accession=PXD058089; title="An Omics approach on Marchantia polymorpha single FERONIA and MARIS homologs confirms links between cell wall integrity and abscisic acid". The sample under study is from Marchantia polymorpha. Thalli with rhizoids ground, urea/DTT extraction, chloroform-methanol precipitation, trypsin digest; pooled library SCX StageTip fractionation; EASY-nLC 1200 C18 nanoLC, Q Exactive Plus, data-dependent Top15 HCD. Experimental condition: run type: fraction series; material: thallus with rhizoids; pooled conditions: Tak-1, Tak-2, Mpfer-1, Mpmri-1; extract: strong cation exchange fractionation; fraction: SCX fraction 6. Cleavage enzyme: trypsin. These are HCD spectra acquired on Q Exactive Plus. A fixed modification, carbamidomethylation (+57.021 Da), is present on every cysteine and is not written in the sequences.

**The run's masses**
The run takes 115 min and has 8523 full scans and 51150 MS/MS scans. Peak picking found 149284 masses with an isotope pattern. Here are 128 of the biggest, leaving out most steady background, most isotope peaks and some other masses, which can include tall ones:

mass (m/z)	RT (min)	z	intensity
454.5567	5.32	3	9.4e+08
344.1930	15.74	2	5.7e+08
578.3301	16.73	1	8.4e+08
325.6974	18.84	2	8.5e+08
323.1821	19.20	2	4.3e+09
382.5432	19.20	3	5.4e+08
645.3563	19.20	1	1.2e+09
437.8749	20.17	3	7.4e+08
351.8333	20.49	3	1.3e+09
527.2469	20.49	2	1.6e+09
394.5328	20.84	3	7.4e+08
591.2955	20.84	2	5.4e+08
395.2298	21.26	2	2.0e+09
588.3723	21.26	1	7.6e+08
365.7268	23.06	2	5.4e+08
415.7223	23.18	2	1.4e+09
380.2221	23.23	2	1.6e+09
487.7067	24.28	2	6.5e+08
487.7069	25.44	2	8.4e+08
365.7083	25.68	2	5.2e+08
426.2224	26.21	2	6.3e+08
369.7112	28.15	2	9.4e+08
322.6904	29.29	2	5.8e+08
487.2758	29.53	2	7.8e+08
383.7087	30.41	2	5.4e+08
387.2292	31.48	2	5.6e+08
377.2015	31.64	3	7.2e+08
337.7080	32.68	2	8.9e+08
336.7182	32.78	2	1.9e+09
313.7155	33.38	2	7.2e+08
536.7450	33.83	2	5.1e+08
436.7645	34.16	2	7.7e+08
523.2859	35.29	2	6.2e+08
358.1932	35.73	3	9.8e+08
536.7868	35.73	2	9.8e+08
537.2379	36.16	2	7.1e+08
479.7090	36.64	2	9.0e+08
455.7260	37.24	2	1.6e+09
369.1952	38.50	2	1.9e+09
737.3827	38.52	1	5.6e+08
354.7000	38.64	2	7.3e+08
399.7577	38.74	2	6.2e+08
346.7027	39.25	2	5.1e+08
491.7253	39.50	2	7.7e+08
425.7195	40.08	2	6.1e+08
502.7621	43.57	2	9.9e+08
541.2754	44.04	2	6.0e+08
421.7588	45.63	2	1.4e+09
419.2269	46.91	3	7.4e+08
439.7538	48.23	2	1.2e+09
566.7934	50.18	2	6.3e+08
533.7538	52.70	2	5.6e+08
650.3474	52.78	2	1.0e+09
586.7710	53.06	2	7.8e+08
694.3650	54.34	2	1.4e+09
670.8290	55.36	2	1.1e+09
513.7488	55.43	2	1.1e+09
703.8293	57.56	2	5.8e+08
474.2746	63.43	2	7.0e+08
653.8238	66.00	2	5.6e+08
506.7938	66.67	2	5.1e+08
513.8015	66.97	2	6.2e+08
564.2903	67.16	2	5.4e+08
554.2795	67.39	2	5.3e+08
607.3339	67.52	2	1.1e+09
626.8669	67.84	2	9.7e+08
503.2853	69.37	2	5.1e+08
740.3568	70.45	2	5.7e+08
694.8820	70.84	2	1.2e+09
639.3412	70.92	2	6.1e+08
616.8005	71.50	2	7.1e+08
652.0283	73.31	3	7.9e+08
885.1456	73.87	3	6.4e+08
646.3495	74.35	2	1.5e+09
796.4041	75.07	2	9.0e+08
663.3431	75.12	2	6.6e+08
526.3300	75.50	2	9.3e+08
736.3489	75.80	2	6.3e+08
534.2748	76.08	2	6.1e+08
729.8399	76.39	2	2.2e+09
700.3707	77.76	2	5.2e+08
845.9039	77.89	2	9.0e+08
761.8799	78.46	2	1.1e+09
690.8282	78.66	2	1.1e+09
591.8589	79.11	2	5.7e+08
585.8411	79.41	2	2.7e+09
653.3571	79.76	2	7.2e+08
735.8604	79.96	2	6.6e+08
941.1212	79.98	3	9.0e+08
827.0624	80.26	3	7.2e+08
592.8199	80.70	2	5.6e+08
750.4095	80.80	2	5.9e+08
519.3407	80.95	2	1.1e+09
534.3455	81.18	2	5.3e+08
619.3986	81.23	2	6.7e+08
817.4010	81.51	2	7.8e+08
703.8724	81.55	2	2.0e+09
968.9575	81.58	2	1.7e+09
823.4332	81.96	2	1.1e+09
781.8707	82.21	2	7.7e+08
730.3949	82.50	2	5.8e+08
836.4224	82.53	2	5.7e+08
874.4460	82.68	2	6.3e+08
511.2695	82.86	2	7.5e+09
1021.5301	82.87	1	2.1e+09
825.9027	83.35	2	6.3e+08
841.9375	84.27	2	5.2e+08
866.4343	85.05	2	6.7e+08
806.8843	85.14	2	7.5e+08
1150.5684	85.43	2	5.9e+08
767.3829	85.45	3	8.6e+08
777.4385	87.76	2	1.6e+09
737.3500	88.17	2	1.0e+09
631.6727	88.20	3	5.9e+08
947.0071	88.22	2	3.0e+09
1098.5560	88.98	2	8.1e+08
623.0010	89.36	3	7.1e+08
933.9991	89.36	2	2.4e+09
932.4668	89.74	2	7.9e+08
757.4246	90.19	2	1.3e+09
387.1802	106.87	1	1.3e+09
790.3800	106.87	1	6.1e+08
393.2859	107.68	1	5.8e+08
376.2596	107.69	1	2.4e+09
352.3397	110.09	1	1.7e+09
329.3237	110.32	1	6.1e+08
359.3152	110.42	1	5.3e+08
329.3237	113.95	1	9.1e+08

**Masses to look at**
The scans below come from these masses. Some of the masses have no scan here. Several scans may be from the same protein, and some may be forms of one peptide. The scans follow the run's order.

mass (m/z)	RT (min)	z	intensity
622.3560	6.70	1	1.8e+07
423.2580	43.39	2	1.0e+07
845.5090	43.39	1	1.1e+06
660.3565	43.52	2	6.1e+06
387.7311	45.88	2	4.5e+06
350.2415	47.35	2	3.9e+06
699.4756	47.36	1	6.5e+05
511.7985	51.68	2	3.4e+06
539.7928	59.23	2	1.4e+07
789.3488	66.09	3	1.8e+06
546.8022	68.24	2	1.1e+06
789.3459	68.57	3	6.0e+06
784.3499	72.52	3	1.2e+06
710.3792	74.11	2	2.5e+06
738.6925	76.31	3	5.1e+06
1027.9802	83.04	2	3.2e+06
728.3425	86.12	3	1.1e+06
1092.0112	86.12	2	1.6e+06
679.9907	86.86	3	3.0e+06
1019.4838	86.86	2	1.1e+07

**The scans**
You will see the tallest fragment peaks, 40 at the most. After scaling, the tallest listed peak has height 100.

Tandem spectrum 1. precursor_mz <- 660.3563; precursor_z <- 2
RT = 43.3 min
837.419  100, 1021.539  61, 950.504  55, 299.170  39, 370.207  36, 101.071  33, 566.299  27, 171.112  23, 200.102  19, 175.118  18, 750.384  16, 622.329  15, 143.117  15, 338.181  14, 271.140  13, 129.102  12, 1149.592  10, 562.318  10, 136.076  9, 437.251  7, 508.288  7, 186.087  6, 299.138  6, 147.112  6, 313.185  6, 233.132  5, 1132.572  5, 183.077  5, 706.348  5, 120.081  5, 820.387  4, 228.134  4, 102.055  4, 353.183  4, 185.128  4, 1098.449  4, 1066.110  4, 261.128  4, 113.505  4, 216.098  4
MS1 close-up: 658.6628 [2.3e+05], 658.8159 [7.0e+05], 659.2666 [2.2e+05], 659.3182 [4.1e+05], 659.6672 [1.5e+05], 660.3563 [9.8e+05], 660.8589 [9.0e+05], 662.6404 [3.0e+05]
Fragment ions: 101.071 [Q immonium], 136.076 [Y immonium], 143.117 [a2], 171.112 [b2], 175.118 [y1], 185.128 [internal AI], 186.087 [internal NA], 200.102 [internal AQ], 216.098 [internal SQ], 271.140 [internal AQA], 299.170 [b3], 313.185 [internal QAI], 338.181 [y2], 353.183 [b4-NH3], 370.207 [b4], 437.251 [y3], 508.288 [y4], 566.299 [y10-H2O^2+], 622.329 [y5], 750.384 [y6], 820.387 [y7-NH3], 837.419 [y7], 950.504 [y8], 1021.539 [y9], 1132.572 [y10-NH3], 1149.592 [y10]
Plausible peptides:
#1 VAQAISQNAVYR - 0.99
Protein: Uncharacterized protein (AXG93_313s1050, A0A176VD22)

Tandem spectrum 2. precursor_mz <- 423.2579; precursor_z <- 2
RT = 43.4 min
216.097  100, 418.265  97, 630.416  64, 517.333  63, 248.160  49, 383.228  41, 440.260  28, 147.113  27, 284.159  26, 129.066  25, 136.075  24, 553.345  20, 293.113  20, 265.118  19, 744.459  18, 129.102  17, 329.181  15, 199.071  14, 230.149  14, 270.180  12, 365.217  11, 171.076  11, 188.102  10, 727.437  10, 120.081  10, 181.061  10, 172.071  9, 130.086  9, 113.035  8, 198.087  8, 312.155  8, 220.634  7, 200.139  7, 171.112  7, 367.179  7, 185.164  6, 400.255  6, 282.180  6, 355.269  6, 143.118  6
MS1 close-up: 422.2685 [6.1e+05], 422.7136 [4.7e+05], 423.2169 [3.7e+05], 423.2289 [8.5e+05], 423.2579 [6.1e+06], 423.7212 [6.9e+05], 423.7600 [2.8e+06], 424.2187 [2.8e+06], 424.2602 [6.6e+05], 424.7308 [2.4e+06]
Fragment ions: 129.102 [y1-H2O], 130.086 [y1-NH3], 143.118 [internal GL-CO], 147.113 [y1], 171.112 [internal GL], 188.102 [a2], 198.087 [b2-H2O], 199.071 [b2-NH3], 216.097 [b2], 230.149 [y2-H2O], 248.160 [y2], 270.180 [internal LVG], 312.155 [b3-NH3], 329.181 [b3], 400.255 [y4-H2O], 418.265 [y4], 517.333 [y5], 630.416 [y6], 727.437 [y7-NH3], 744.459 [y7]
Plausible peptides:
#1 TNLVGLTK - 0.99
Protein: Uncharacterized protein (AXG93_313s1050, A0A176VD22)

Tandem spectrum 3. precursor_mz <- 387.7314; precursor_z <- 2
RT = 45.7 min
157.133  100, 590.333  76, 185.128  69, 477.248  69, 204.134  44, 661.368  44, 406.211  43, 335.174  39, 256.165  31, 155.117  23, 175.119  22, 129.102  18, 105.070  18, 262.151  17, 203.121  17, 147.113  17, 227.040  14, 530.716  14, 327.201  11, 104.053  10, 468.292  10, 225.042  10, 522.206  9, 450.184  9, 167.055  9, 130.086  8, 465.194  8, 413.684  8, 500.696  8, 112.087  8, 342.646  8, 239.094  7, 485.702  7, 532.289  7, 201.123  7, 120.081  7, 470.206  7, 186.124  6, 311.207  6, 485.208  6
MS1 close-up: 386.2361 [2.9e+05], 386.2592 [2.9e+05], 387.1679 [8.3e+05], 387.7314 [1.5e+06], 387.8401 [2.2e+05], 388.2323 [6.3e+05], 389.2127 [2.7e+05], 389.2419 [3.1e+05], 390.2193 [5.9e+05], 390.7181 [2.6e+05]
Fragment ions: 104.053 [M immonium], 129.102 [y1-H2O], 130.086 [y1-NH3], 147.113 [y1], 157.133 [a2], 185.128 [b2], 186.124 [y2-H2O], 204.134 [y2], 256.165 [internal AIA], 327.201 [internal AIAA], 335.174 [y3], 406.211 [y4], 477.248 [y5], 590.333 [y6], 661.368 [y7]
Plausible peptides:
#1 LAIAAMGK - 0.99
Protein: Phenylalanine ammonia-lyase (Mp_4g14110, A0AAF6B9R2)

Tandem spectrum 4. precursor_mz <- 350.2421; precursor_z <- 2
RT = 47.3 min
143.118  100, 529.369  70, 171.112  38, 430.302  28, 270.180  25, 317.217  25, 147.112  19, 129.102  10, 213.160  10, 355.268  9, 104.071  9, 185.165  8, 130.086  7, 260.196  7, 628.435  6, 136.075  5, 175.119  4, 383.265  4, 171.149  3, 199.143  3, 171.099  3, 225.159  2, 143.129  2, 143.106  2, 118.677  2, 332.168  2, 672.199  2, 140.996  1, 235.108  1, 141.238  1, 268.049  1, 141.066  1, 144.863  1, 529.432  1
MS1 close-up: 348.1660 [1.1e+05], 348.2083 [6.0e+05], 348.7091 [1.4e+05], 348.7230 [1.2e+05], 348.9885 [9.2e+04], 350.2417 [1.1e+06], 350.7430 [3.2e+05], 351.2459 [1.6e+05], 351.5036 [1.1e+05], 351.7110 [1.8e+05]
Fragment ions: 129.102 [y1-H2O], 130.086 [y1-NH3], 143.118 [a2], 147.112 [y1], 171.112 [b2], 171.149 [internal VV-CO], 185.165 [internal VL-CO], 199.143 [internal VV], 213.160 [internal VL], 260.196 [y2], 270.180 [b3], 317.217 [y3], 355.268 [a4], 383.265 [b4], 430.302 [y4], 529.369 [y5], 628.435 [y6]
Plausible peptides:
#1 AVVLGIK - 0.99
Protein: Uncharacterized protein (AXG93_313s1050, A0A176VD22)

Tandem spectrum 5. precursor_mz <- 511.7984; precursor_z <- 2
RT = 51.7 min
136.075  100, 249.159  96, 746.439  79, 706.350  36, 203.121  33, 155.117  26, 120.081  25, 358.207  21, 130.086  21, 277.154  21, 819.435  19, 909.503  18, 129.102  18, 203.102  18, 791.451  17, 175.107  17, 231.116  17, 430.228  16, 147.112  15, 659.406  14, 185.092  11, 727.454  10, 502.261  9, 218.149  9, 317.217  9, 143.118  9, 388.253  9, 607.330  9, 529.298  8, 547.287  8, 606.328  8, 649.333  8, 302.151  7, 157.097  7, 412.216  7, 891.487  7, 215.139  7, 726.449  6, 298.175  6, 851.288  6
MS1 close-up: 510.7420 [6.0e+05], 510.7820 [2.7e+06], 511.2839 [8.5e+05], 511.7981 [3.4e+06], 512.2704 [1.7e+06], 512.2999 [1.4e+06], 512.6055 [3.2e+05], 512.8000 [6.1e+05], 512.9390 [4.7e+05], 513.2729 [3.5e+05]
Fragment ions: 129.102 [y1-H2O], 130.086 [y1-NH3], 136.075 [Y immonium], 147.112 [y1], 218.149 [y2], 249.159 [a2], 277.154 [b2], 317.217 [y3], 388.253 [y4], 659.406 [y7], 746.439 [y8], 891.487 [y9-H2O], 909.503 [y9]
Plausible peptides:
#1 LYSSALAVAK - 0.99
Protein: Uncharacterized protein (AXG93_285s1480, A0A176VRK3)

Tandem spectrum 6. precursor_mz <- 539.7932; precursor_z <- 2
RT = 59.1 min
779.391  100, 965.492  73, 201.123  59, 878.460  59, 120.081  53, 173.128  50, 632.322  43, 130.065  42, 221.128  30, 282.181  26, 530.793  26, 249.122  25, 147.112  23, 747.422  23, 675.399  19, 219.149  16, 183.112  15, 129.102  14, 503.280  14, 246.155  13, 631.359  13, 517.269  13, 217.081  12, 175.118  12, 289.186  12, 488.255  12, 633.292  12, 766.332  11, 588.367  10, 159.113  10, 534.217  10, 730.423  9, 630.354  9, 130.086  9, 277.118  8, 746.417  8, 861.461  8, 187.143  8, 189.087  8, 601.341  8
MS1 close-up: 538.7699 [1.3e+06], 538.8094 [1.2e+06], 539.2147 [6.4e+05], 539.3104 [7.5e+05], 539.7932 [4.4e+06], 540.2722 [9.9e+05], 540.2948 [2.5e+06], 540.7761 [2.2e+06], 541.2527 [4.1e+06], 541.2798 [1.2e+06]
Fragment ions: 120.081 [F immonium], 129.102 [y1-H2O], 130.086 [y1-NH3], 147.112 [y1], 173.128 [a2], 183.112 [b2-H2O], 201.123 [b2], 249.122 [internal FE-CO], 277.118 [internal FE], 282.181 [b3-H2O], 503.280 [y4], 534.217 [internal FEEQ], 632.322 [y5], 779.391 [y6], 878.460 [y7], 965.492 [y8]
Plausible peptides:
#1 ISVFEEQVK - 0.99
Protein: Phenylalanine ammonia-lyase (Mp_4g14110, A0AAF6B9R2)

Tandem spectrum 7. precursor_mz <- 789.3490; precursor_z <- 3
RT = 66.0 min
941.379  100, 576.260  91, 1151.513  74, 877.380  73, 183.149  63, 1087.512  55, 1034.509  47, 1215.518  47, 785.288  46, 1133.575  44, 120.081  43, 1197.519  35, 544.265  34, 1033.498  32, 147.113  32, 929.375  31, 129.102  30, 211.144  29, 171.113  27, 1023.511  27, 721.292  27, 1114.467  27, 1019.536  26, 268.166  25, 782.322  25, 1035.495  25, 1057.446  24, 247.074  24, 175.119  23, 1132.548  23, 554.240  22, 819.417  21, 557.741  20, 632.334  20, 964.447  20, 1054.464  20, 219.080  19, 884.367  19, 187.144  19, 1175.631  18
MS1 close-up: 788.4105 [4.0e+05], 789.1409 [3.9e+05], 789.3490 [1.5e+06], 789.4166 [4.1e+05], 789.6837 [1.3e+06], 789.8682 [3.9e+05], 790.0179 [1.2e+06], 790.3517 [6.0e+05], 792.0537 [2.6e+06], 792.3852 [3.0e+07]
Fragment ions: 120.081 [F immonium], 171.113 [internal AV], 175.119 [y1], 183.149 [internal PI-CO], 211.144 [internal PI], 219.080 [a2], 247.074 [b2], 268.166 [internal PIG], 544.265 [y10-CH4SO^2+], 554.240 [b5], 557.741 [b11^2+], 576.260 [y10^2+], 721.292 [y6-CH4SO], 782.322 [b8], 785.288 [y6], 877.380 [y8-CH4SO], 884.367 [y7], 941.379 [y8], 1054.464 [y9], 1057.446 [b10], 1087.512 [y10-CH4SO], 1114.467 [b11], 1151.513 [y10], 1197.519 [b12-H2O], 1215.518 [b12]
Plausible peptides:
#1 DMAVHGGNFQGTPIGVSM(ox)DNM(ox)R - 0.99
Protein: Phenylalanine ammonia-lyase (Mp_4g14110, A0AAF6B9R2)

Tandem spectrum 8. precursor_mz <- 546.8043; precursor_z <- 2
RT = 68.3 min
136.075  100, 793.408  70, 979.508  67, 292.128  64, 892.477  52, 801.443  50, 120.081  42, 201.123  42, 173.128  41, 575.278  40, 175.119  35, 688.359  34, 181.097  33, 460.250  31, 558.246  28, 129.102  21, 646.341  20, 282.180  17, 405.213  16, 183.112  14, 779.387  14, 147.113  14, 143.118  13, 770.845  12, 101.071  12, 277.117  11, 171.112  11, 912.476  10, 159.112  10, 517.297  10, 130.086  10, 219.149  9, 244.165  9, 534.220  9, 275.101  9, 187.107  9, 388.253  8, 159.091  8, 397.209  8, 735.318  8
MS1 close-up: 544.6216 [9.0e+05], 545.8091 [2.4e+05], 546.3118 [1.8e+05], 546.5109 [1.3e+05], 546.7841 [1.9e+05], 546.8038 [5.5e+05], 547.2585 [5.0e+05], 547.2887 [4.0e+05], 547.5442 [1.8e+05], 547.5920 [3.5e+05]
Fragment ions: 101.071 [Q immonium], 120.081 [F immonium], 129.102 [y1-H2O], 130.086 [y1-NH3], 147.113 [y1], 159.112 [internal SV-CO], 173.128 [a2], 183.112 [b2-H2O], 187.107 [internal SV], 201.123 [b2], 277.117 [internal FE], 282.180 [b3-H2O], 388.253 [y3], 397.209 [y6^2+], 517.297 [y4], 534.220 [internal FEEQ], 646.341 [y5], 793.408 [y6], 892.477 [y7], 979.508 [y8]
Plausible peptides:
#1 ISVFEEQLK - 0.90
Protein: a variant or close relative of Phenylalanine ammonia-lyase (Mp_4g14110, A0AAF6B9R2)

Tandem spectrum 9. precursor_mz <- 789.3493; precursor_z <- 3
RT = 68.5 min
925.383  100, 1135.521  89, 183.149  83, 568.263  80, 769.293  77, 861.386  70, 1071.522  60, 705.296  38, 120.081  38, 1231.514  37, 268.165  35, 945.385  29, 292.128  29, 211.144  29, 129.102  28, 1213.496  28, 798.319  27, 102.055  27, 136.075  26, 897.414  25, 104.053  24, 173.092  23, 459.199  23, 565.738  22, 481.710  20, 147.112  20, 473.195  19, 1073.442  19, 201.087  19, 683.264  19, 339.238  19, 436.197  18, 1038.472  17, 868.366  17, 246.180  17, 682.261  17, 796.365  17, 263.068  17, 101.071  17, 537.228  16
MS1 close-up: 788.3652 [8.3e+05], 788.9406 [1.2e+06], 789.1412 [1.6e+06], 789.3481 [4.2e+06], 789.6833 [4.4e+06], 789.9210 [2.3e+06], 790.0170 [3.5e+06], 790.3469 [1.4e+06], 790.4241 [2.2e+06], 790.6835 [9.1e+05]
Fragment ions: 101.071 [Q immonium], 104.053 [M immonium], 120.081 [F immonium], 183.149 [internal PI-CO], 211.144 [internal PI], 263.068 [b2], 268.165 [internal PIG], 436.197 [y3], 473.195 [b9^2+], 537.228 [b10^2+], 565.738 [b11^2+], 568.263 [y10^2+], 682.261 [y5], 705.296 [y6-CH4SO], 769.293 [y6], 798.319 [b8], 861.386 [y16-H2O^2+], 868.366 [y7], 925.383 [y8], 945.385 [b9], 1038.472 [y9], 1071.522 [y10-CH4SO], 1073.442 [b10], 1135.521 [y10], 1213.496 [b12-H2O], 1231.514 [b12]
Plausible peptides:
#1 DM(ox)AVHGGNFQGTPIGVSMDNM(ox)R - 0.95
Protein: Phenylalanine ammonia-lyase (Mp_4g14110, A0AAF6B9R2)

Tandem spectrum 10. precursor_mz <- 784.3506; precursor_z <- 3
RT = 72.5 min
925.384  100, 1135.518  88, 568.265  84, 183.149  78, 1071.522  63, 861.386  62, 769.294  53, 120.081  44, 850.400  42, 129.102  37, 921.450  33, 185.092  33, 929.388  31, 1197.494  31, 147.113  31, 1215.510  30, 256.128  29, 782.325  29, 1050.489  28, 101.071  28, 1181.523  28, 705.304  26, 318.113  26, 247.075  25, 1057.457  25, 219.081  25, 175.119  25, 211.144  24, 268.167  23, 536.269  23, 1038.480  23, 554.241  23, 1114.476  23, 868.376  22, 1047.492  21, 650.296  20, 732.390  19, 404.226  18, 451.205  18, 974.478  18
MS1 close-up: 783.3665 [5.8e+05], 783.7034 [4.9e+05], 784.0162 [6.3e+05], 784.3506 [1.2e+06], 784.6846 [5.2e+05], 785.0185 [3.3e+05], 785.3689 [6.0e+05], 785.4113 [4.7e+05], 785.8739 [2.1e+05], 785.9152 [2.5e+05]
Fragment ions: 101.071 [Q immonium], 120.081 [F immonium], 175.119 [y1], 183.149 [internal PI-CO], 211.144 [internal PI], 219.081 [a2], 247.075 [b2], 256.128 [internal GTP], 268.167 [internal PIG], 318.113 [b3], 536.269 [y10-CH4SO^2+], 554.241 [b5], 568.265 [y10^2+], 705.304 [y6-CH4SO], 769.294 [y6], 782.325 [b8], 861.386 [y16-H2O^2+], 868.376 [y7], 925.384 [y8], 929.388 [b9], 974.478 [y9-CH4SO], 1038.480 [y9], 1057.457 [b10], 1071.522 [y10-CH4SO], 1114.476 [b11], 1135.518 [y10], 1197.494 [b12-H2O], 1215.510 [b12]
Plausible peptides:
#1 DMAVHGGNFQGTPIGVSM(ox)DNMR selected as M+1 - 0.60
#2 DMAVHGGNFQGTPIGVSMDNM(ox)R selected as M+1 - 0.40
The peaks do not settle the modification site.
Protein: Phenylalanine ammonia-lyase (Mp_4g14110, A0AAF6B9R2)

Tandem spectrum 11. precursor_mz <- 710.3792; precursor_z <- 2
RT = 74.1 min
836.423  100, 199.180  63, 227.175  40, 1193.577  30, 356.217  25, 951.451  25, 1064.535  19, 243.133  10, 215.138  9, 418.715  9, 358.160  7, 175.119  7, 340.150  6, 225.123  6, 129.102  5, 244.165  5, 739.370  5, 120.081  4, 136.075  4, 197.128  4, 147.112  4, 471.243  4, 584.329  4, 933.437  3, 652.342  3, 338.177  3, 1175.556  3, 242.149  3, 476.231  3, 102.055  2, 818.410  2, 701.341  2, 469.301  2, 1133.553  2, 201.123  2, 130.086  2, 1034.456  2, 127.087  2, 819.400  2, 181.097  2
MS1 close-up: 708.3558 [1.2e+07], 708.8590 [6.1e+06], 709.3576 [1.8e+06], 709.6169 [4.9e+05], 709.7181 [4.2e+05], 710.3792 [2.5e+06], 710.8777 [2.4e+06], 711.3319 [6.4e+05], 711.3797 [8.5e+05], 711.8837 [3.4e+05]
Fragment ions: 102.055 [E immonium], 136.075 [Y immonium], 175.119 [y1], 199.180 [a2], 215.138 [internal IE-CO], 225.123 [internal IE-H2O], 227.175 [b2], 243.133 [internal IE], 338.177 [y2], 340.150 [internal ELD-H2O], 356.217 [b3], 358.160 [internal ELD], 418.715 [y7^2+], 469.301 [b4], 471.243 [internal IELD], 476.231 [y8^2+], 584.329 [b5], 652.342 [y5], 739.370 [y6], 818.410 [y7-H2O], 819.400 [y7-NH3], 836.423 [y7], 933.437 [y8-H2O], 951.451 [y8], 1064.535 [y9], 1175.556 [y10-H2O], 1193.577 [y10]
Plausible peptides:
#1 LIELDPSSQVYR - 0.99
Protein: Uncharacterized protein (AXG93_285s1480, A0A176VRK3)

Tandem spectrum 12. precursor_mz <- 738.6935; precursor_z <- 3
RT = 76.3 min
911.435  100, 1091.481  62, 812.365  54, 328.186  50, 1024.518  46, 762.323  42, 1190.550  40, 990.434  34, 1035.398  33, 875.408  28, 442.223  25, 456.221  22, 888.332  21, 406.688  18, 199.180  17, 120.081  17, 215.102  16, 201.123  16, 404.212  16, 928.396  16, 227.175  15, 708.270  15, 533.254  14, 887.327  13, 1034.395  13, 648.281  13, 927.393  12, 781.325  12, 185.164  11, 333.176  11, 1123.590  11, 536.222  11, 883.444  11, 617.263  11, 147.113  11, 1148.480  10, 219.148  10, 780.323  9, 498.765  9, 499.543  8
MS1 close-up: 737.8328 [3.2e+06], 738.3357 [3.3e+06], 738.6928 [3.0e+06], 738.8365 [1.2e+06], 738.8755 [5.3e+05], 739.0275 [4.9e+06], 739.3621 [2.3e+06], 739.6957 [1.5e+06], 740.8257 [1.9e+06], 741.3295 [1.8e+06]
Fragment ions: 120.081 [F immonium], 147.113 [y1], 201.123 [internal VT], 219.148 [a2], 333.176 [y3], 404.212 [y4], 406.688 [b8^2+], 456.221 [b9^2+], 533.254 [y5], 648.281 [y6], 762.323 [y7], 812.365 [b8], 875.408 [y8], 883.444 [a9], 911.435 [b9], 990.434 [y9], 1024.518 [b10], 1091.481 [y10], 1123.590 [b11], 1190.550 [y11]
Plausible peptides:
#1 VFADHGANVIVTDINDEAGEK - 0.99
Protein: Uncharacterized protein (AXG93_313s1050, A0A176VD22)

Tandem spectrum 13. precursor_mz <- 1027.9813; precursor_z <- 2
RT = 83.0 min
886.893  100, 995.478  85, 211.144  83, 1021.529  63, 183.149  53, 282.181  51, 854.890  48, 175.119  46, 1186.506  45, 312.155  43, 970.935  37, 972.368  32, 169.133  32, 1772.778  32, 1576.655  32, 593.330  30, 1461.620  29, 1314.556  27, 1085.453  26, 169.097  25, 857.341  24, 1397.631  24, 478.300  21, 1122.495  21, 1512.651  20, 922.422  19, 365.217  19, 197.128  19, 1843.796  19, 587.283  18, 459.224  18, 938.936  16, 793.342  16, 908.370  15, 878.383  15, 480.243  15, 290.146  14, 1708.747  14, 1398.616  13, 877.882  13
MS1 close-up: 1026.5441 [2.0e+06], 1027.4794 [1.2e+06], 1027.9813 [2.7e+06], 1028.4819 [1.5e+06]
Fragment ions: 169.097 [internal PA], 169.133 [internal PV-CO], 175.119 [y1], 183.149 [a2], 197.128 [internal PV], 211.144 [b2], 282.181 [b3], 290.146 [y2], 312.155 [internal PVD], 365.217 [internal PAPV], 459.224 [internal PVDF], 478.300 [b5], 480.243 [internal PAPVD], 587.283 [internal PVDFQ], 593.330 [b6], 793.342 [y6-CH4SO], 854.890 [y14-CH4SO^2+], 857.341 [y6], 877.882 [y14-H2O^2+], 878.383 [y14-NH3^2+], 886.893 [y14^2+], 908.370 [y7-CH4SO], 922.422 [y15^2+], 938.936 [y16-CH4SO^2+], 970.935 [y16^2+], 972.368 [y7], 995.478 [p-CH4SO^2+], 1085.453 [y8], 1186.506 [y9], 1314.556 [y10], 1397.631 [y11-CH4SO], 1461.620 [y11], 1512.651 [y12-CH4SO], 1576.655 [y12], 1772.778 [y14], 1843.796 [y15]
Plausible peptides:
#1 LPAPVDFQTLDM(ox)EQYDR selected as M+1 - 0.99
Protein: Uncharacterized protein (AXG93_313s1050, A0A176VD22)

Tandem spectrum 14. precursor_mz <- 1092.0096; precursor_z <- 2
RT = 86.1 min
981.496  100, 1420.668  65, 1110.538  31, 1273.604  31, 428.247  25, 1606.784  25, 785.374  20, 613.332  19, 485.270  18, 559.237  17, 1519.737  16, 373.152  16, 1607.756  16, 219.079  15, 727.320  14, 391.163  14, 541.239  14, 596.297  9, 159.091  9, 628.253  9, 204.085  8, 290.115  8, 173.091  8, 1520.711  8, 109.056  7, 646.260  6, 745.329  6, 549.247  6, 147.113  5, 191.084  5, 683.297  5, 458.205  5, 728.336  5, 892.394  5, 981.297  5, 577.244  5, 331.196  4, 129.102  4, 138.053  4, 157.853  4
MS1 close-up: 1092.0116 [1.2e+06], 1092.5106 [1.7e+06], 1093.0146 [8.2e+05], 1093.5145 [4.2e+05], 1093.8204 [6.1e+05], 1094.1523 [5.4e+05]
Fragment ions: 129.102 [y1-H2O], 147.113 [y1], 159.091 [W immonium], 173.091 [internal AT], 191.084 [a2], 219.079 [b2], 290.115 [b3], 331.196 [y3], 373.152 [b4-H2O], 391.163 [b4], 428.247 [y4], 485.270 [y5], 549.247 [a5], 559.237 [b5-H2O], 577.244 [b5], 596.297 [y6-NH3], 613.332 [y6], 646.260 [b6-H2O], 745.329 [b7-H2O], 785.374 [y8], 892.394 [b8-H2O], 981.496 [y10], 1110.538 [y11], 1273.604 [y12], 1420.668 [y13], 1519.737 [y14], 1606.784 [y15]
Plausible peptides:
#1 SMATWSVFYEPVGDQGPPSK - 0.99
Protein: Bet v I/Major latex protein domain-containing protein (AXG93_698s1070, A0A176VEK5)

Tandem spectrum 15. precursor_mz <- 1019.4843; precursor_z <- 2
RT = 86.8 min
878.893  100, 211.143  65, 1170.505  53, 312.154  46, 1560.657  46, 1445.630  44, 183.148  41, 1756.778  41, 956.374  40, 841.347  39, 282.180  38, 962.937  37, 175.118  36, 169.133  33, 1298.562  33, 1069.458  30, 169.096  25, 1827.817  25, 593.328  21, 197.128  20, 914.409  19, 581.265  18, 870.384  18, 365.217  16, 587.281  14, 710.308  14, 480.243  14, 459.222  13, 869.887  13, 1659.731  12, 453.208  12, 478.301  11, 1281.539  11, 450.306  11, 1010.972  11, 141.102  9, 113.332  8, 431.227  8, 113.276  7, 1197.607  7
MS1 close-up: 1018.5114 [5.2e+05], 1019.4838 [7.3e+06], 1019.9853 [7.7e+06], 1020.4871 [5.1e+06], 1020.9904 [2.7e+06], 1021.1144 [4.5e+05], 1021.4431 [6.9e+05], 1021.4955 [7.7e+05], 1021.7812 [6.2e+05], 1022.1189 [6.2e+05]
Fragment ions: 141.102 [internal PA-CO], 169.096 [internal PA], 169.133 [internal PV-CO], 175.118 [y1], 183.148 [a2], 197.128 [internal PV], 211.143 [b2], 282.180 [b3], 312.154 [internal PVD], 365.217 [internal PAPV], 450.306 [a5], 453.208 [y3], 459.222 [internal PVDF], 478.301 [b5], 480.243 [internal PAPVD], 581.265 [y4], 587.281 [internal PVDFQ], 593.328 [b6], 710.308 [y5], 841.347 [y6], 869.887 [y14-H2O^2+], 870.384 [y14-NH3^2+], 878.893 [y14^2+], 914.409 [y15^2+], 956.374 [y7], 962.937 [y16^2+], 1010.972 [p-NH3^2+], 1069.458 [y8], 1170.505 [y9], 1197.607 [b11], 1281.539 [y10-NH3], 1298.562 [y10], 1445.630 [y11], 1560.657 [y12], 1659.731 [y13], 1756.778 [y14], 1827.817 [y15]
Plausible peptides:
#1 LPAPVDFQTLDMEQYDR - 0.99
Protein: Uncharacterized protein (AXG93_313s1050, A0A176VD22)

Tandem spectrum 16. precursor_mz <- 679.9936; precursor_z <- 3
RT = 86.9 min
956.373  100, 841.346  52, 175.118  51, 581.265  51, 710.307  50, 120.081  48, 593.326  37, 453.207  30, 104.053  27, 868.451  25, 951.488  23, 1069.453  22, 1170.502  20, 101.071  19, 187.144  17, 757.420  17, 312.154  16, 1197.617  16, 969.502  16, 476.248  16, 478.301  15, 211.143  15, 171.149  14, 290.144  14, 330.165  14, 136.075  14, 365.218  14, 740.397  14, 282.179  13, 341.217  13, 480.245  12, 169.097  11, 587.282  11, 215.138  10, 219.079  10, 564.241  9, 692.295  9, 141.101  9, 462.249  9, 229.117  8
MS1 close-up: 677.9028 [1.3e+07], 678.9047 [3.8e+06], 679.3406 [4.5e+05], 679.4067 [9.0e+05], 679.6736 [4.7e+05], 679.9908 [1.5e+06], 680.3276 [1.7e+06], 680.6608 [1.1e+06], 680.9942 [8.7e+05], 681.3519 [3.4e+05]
Same neutral mass as scan 15, at another charge and at about the same time. Shared peaks include scan 15's y1, y3, y4, y5, y6, y7, y8 and y9.
Fragment ions: 101.071 [Q immonium], 104.053 [M immonium], 120.081 [F immonium], 136.075 [Y immonium], 141.101 [internal PA-CO], 169.097 [internal PA], 175.118 [y1], 187.144 [internal TL-CO], 211.143 [b2], 215.138 [internal TL], 229.117 [internal LD], 282.179 [b3], 290.144 [y2], 312.154 [internal PVD], 330.165 [internal TLD], 365.218 [internal PAPV], 453.207 [y3], 478.301 [b5], 480.245 [internal PAPVD], 564.241 [y4-NH3], 581.265 [y4], 587.282 [internal PVDFQ], 593.326 [b6], 692.295 [y5-H2O], 710.307 [y5], 740.397 [b7], 841.346 [y6], 868.451 [b8], 951.488 [b9-H2O], 956.373 [y7], 969.502 [b9], 1069.453 [y8], 1170.502 [y9], 1197.617 [b11]
Plausible peptides:
#1 LPAPVDFQTLDMEQYDR - 0.98
Protein: Uncharacterized protein (AXG93_313s1050, A0A176VD22)

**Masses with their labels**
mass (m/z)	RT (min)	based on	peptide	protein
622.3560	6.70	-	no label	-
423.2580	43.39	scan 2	TNLVGLTK	Uncharacterized protein (A0A176VD22)
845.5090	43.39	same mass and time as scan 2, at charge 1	TNLVGLTK	Uncharacterized protein (A0A176VD22)
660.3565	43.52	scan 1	VAQAISQNAVYR	Uncharacterized protein (A0A176VD22)
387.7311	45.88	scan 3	LAIAAMGK	Phenylalanine ammonia-lyase (A0AAF6B9R2)
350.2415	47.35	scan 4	AVVLGIK	Uncharacterized protein (A0A176VD22)
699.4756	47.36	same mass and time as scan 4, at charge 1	AVVLGIK	Uncharacterized protein (A0A176VD22)
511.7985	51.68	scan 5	LYSSALAVAK	Uncharacterized protein (A0A176VRK3)
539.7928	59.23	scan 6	ISVFEEQVK	Phenylalanine ammonia-lyase (A0AAF6B9R2)
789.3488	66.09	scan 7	DMAVHGGNFQGTPIGVSM(ox)DNM(ox)R	Phenylalanine ammonia-lyase (A0AAF6B9R2)
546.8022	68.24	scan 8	ISVFEEQLK	a variant or close relative of Phenylalanine ammonia-lyase (A0AAF6B9R2)
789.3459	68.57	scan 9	DM(ox)AVHGGNFQGTPIGVSMDNM(ox)R	Phenylalanine ammonia-lyase (A0AAF6B9R2)
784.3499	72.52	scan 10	DMAVHGGNFQGTPIGVSM(ox)DNMR selected as M+1 (site uncertain)	Phenylalanine ammonia-lyase (A0AAF6B9R2)
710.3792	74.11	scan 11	LIELDPSSQVYR	Uncharacterized protein (A0A176VRK3)
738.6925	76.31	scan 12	VFADHGANVIVTDINDEAGEK	Uncharacterized protein (A0A176VD22)
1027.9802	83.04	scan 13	LPAPVDFQTLDM(ox)EQYDR selected as M+1	Uncharacterized protein (A0A176VD22)
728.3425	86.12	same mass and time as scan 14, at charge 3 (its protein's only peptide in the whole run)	SMATWSVFYEPVGDQGPPSK	Bet v I/Major latex protein domain-containing protein (A0A176VEK5) (rests on one peptide)
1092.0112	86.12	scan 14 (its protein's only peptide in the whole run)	SMATWSVFYEPVGDQGPPSK	Bet v I/Major latex protein domain-containing protein (A0A176VEK5) (rests on one peptide)
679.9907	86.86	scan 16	LPAPVDFQTLDMEQYDR	Uncharacterized protein (A0A176VD22)
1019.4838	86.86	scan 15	LPAPVDFQTLDMEQYDR	Uncharacterized protein (A0A176VD22)

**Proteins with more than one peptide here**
- Scans 1, 2, 4, 12, 13, 15 and 16: 5 peptides of Uncharacterized protein (AXG93_313s1050, A0A176VD22). These scans cover residues 56-88, 122-138, 146-152 and 190-197 of its 291 residues.
- Scans 3, 6, 7, 8, 9 and 10: 4 peptides of Phenylalanine ammonia-lyase (Mp_4g14110, A0AAF6B9R2) or of its close relatives.
- Scans 5 and 11: 2 peptides of Uncharacterized protein (AXG93_285s1480, A0A176VRK3). These scans cover residues 26-35 and 101-112 of its 223 residues.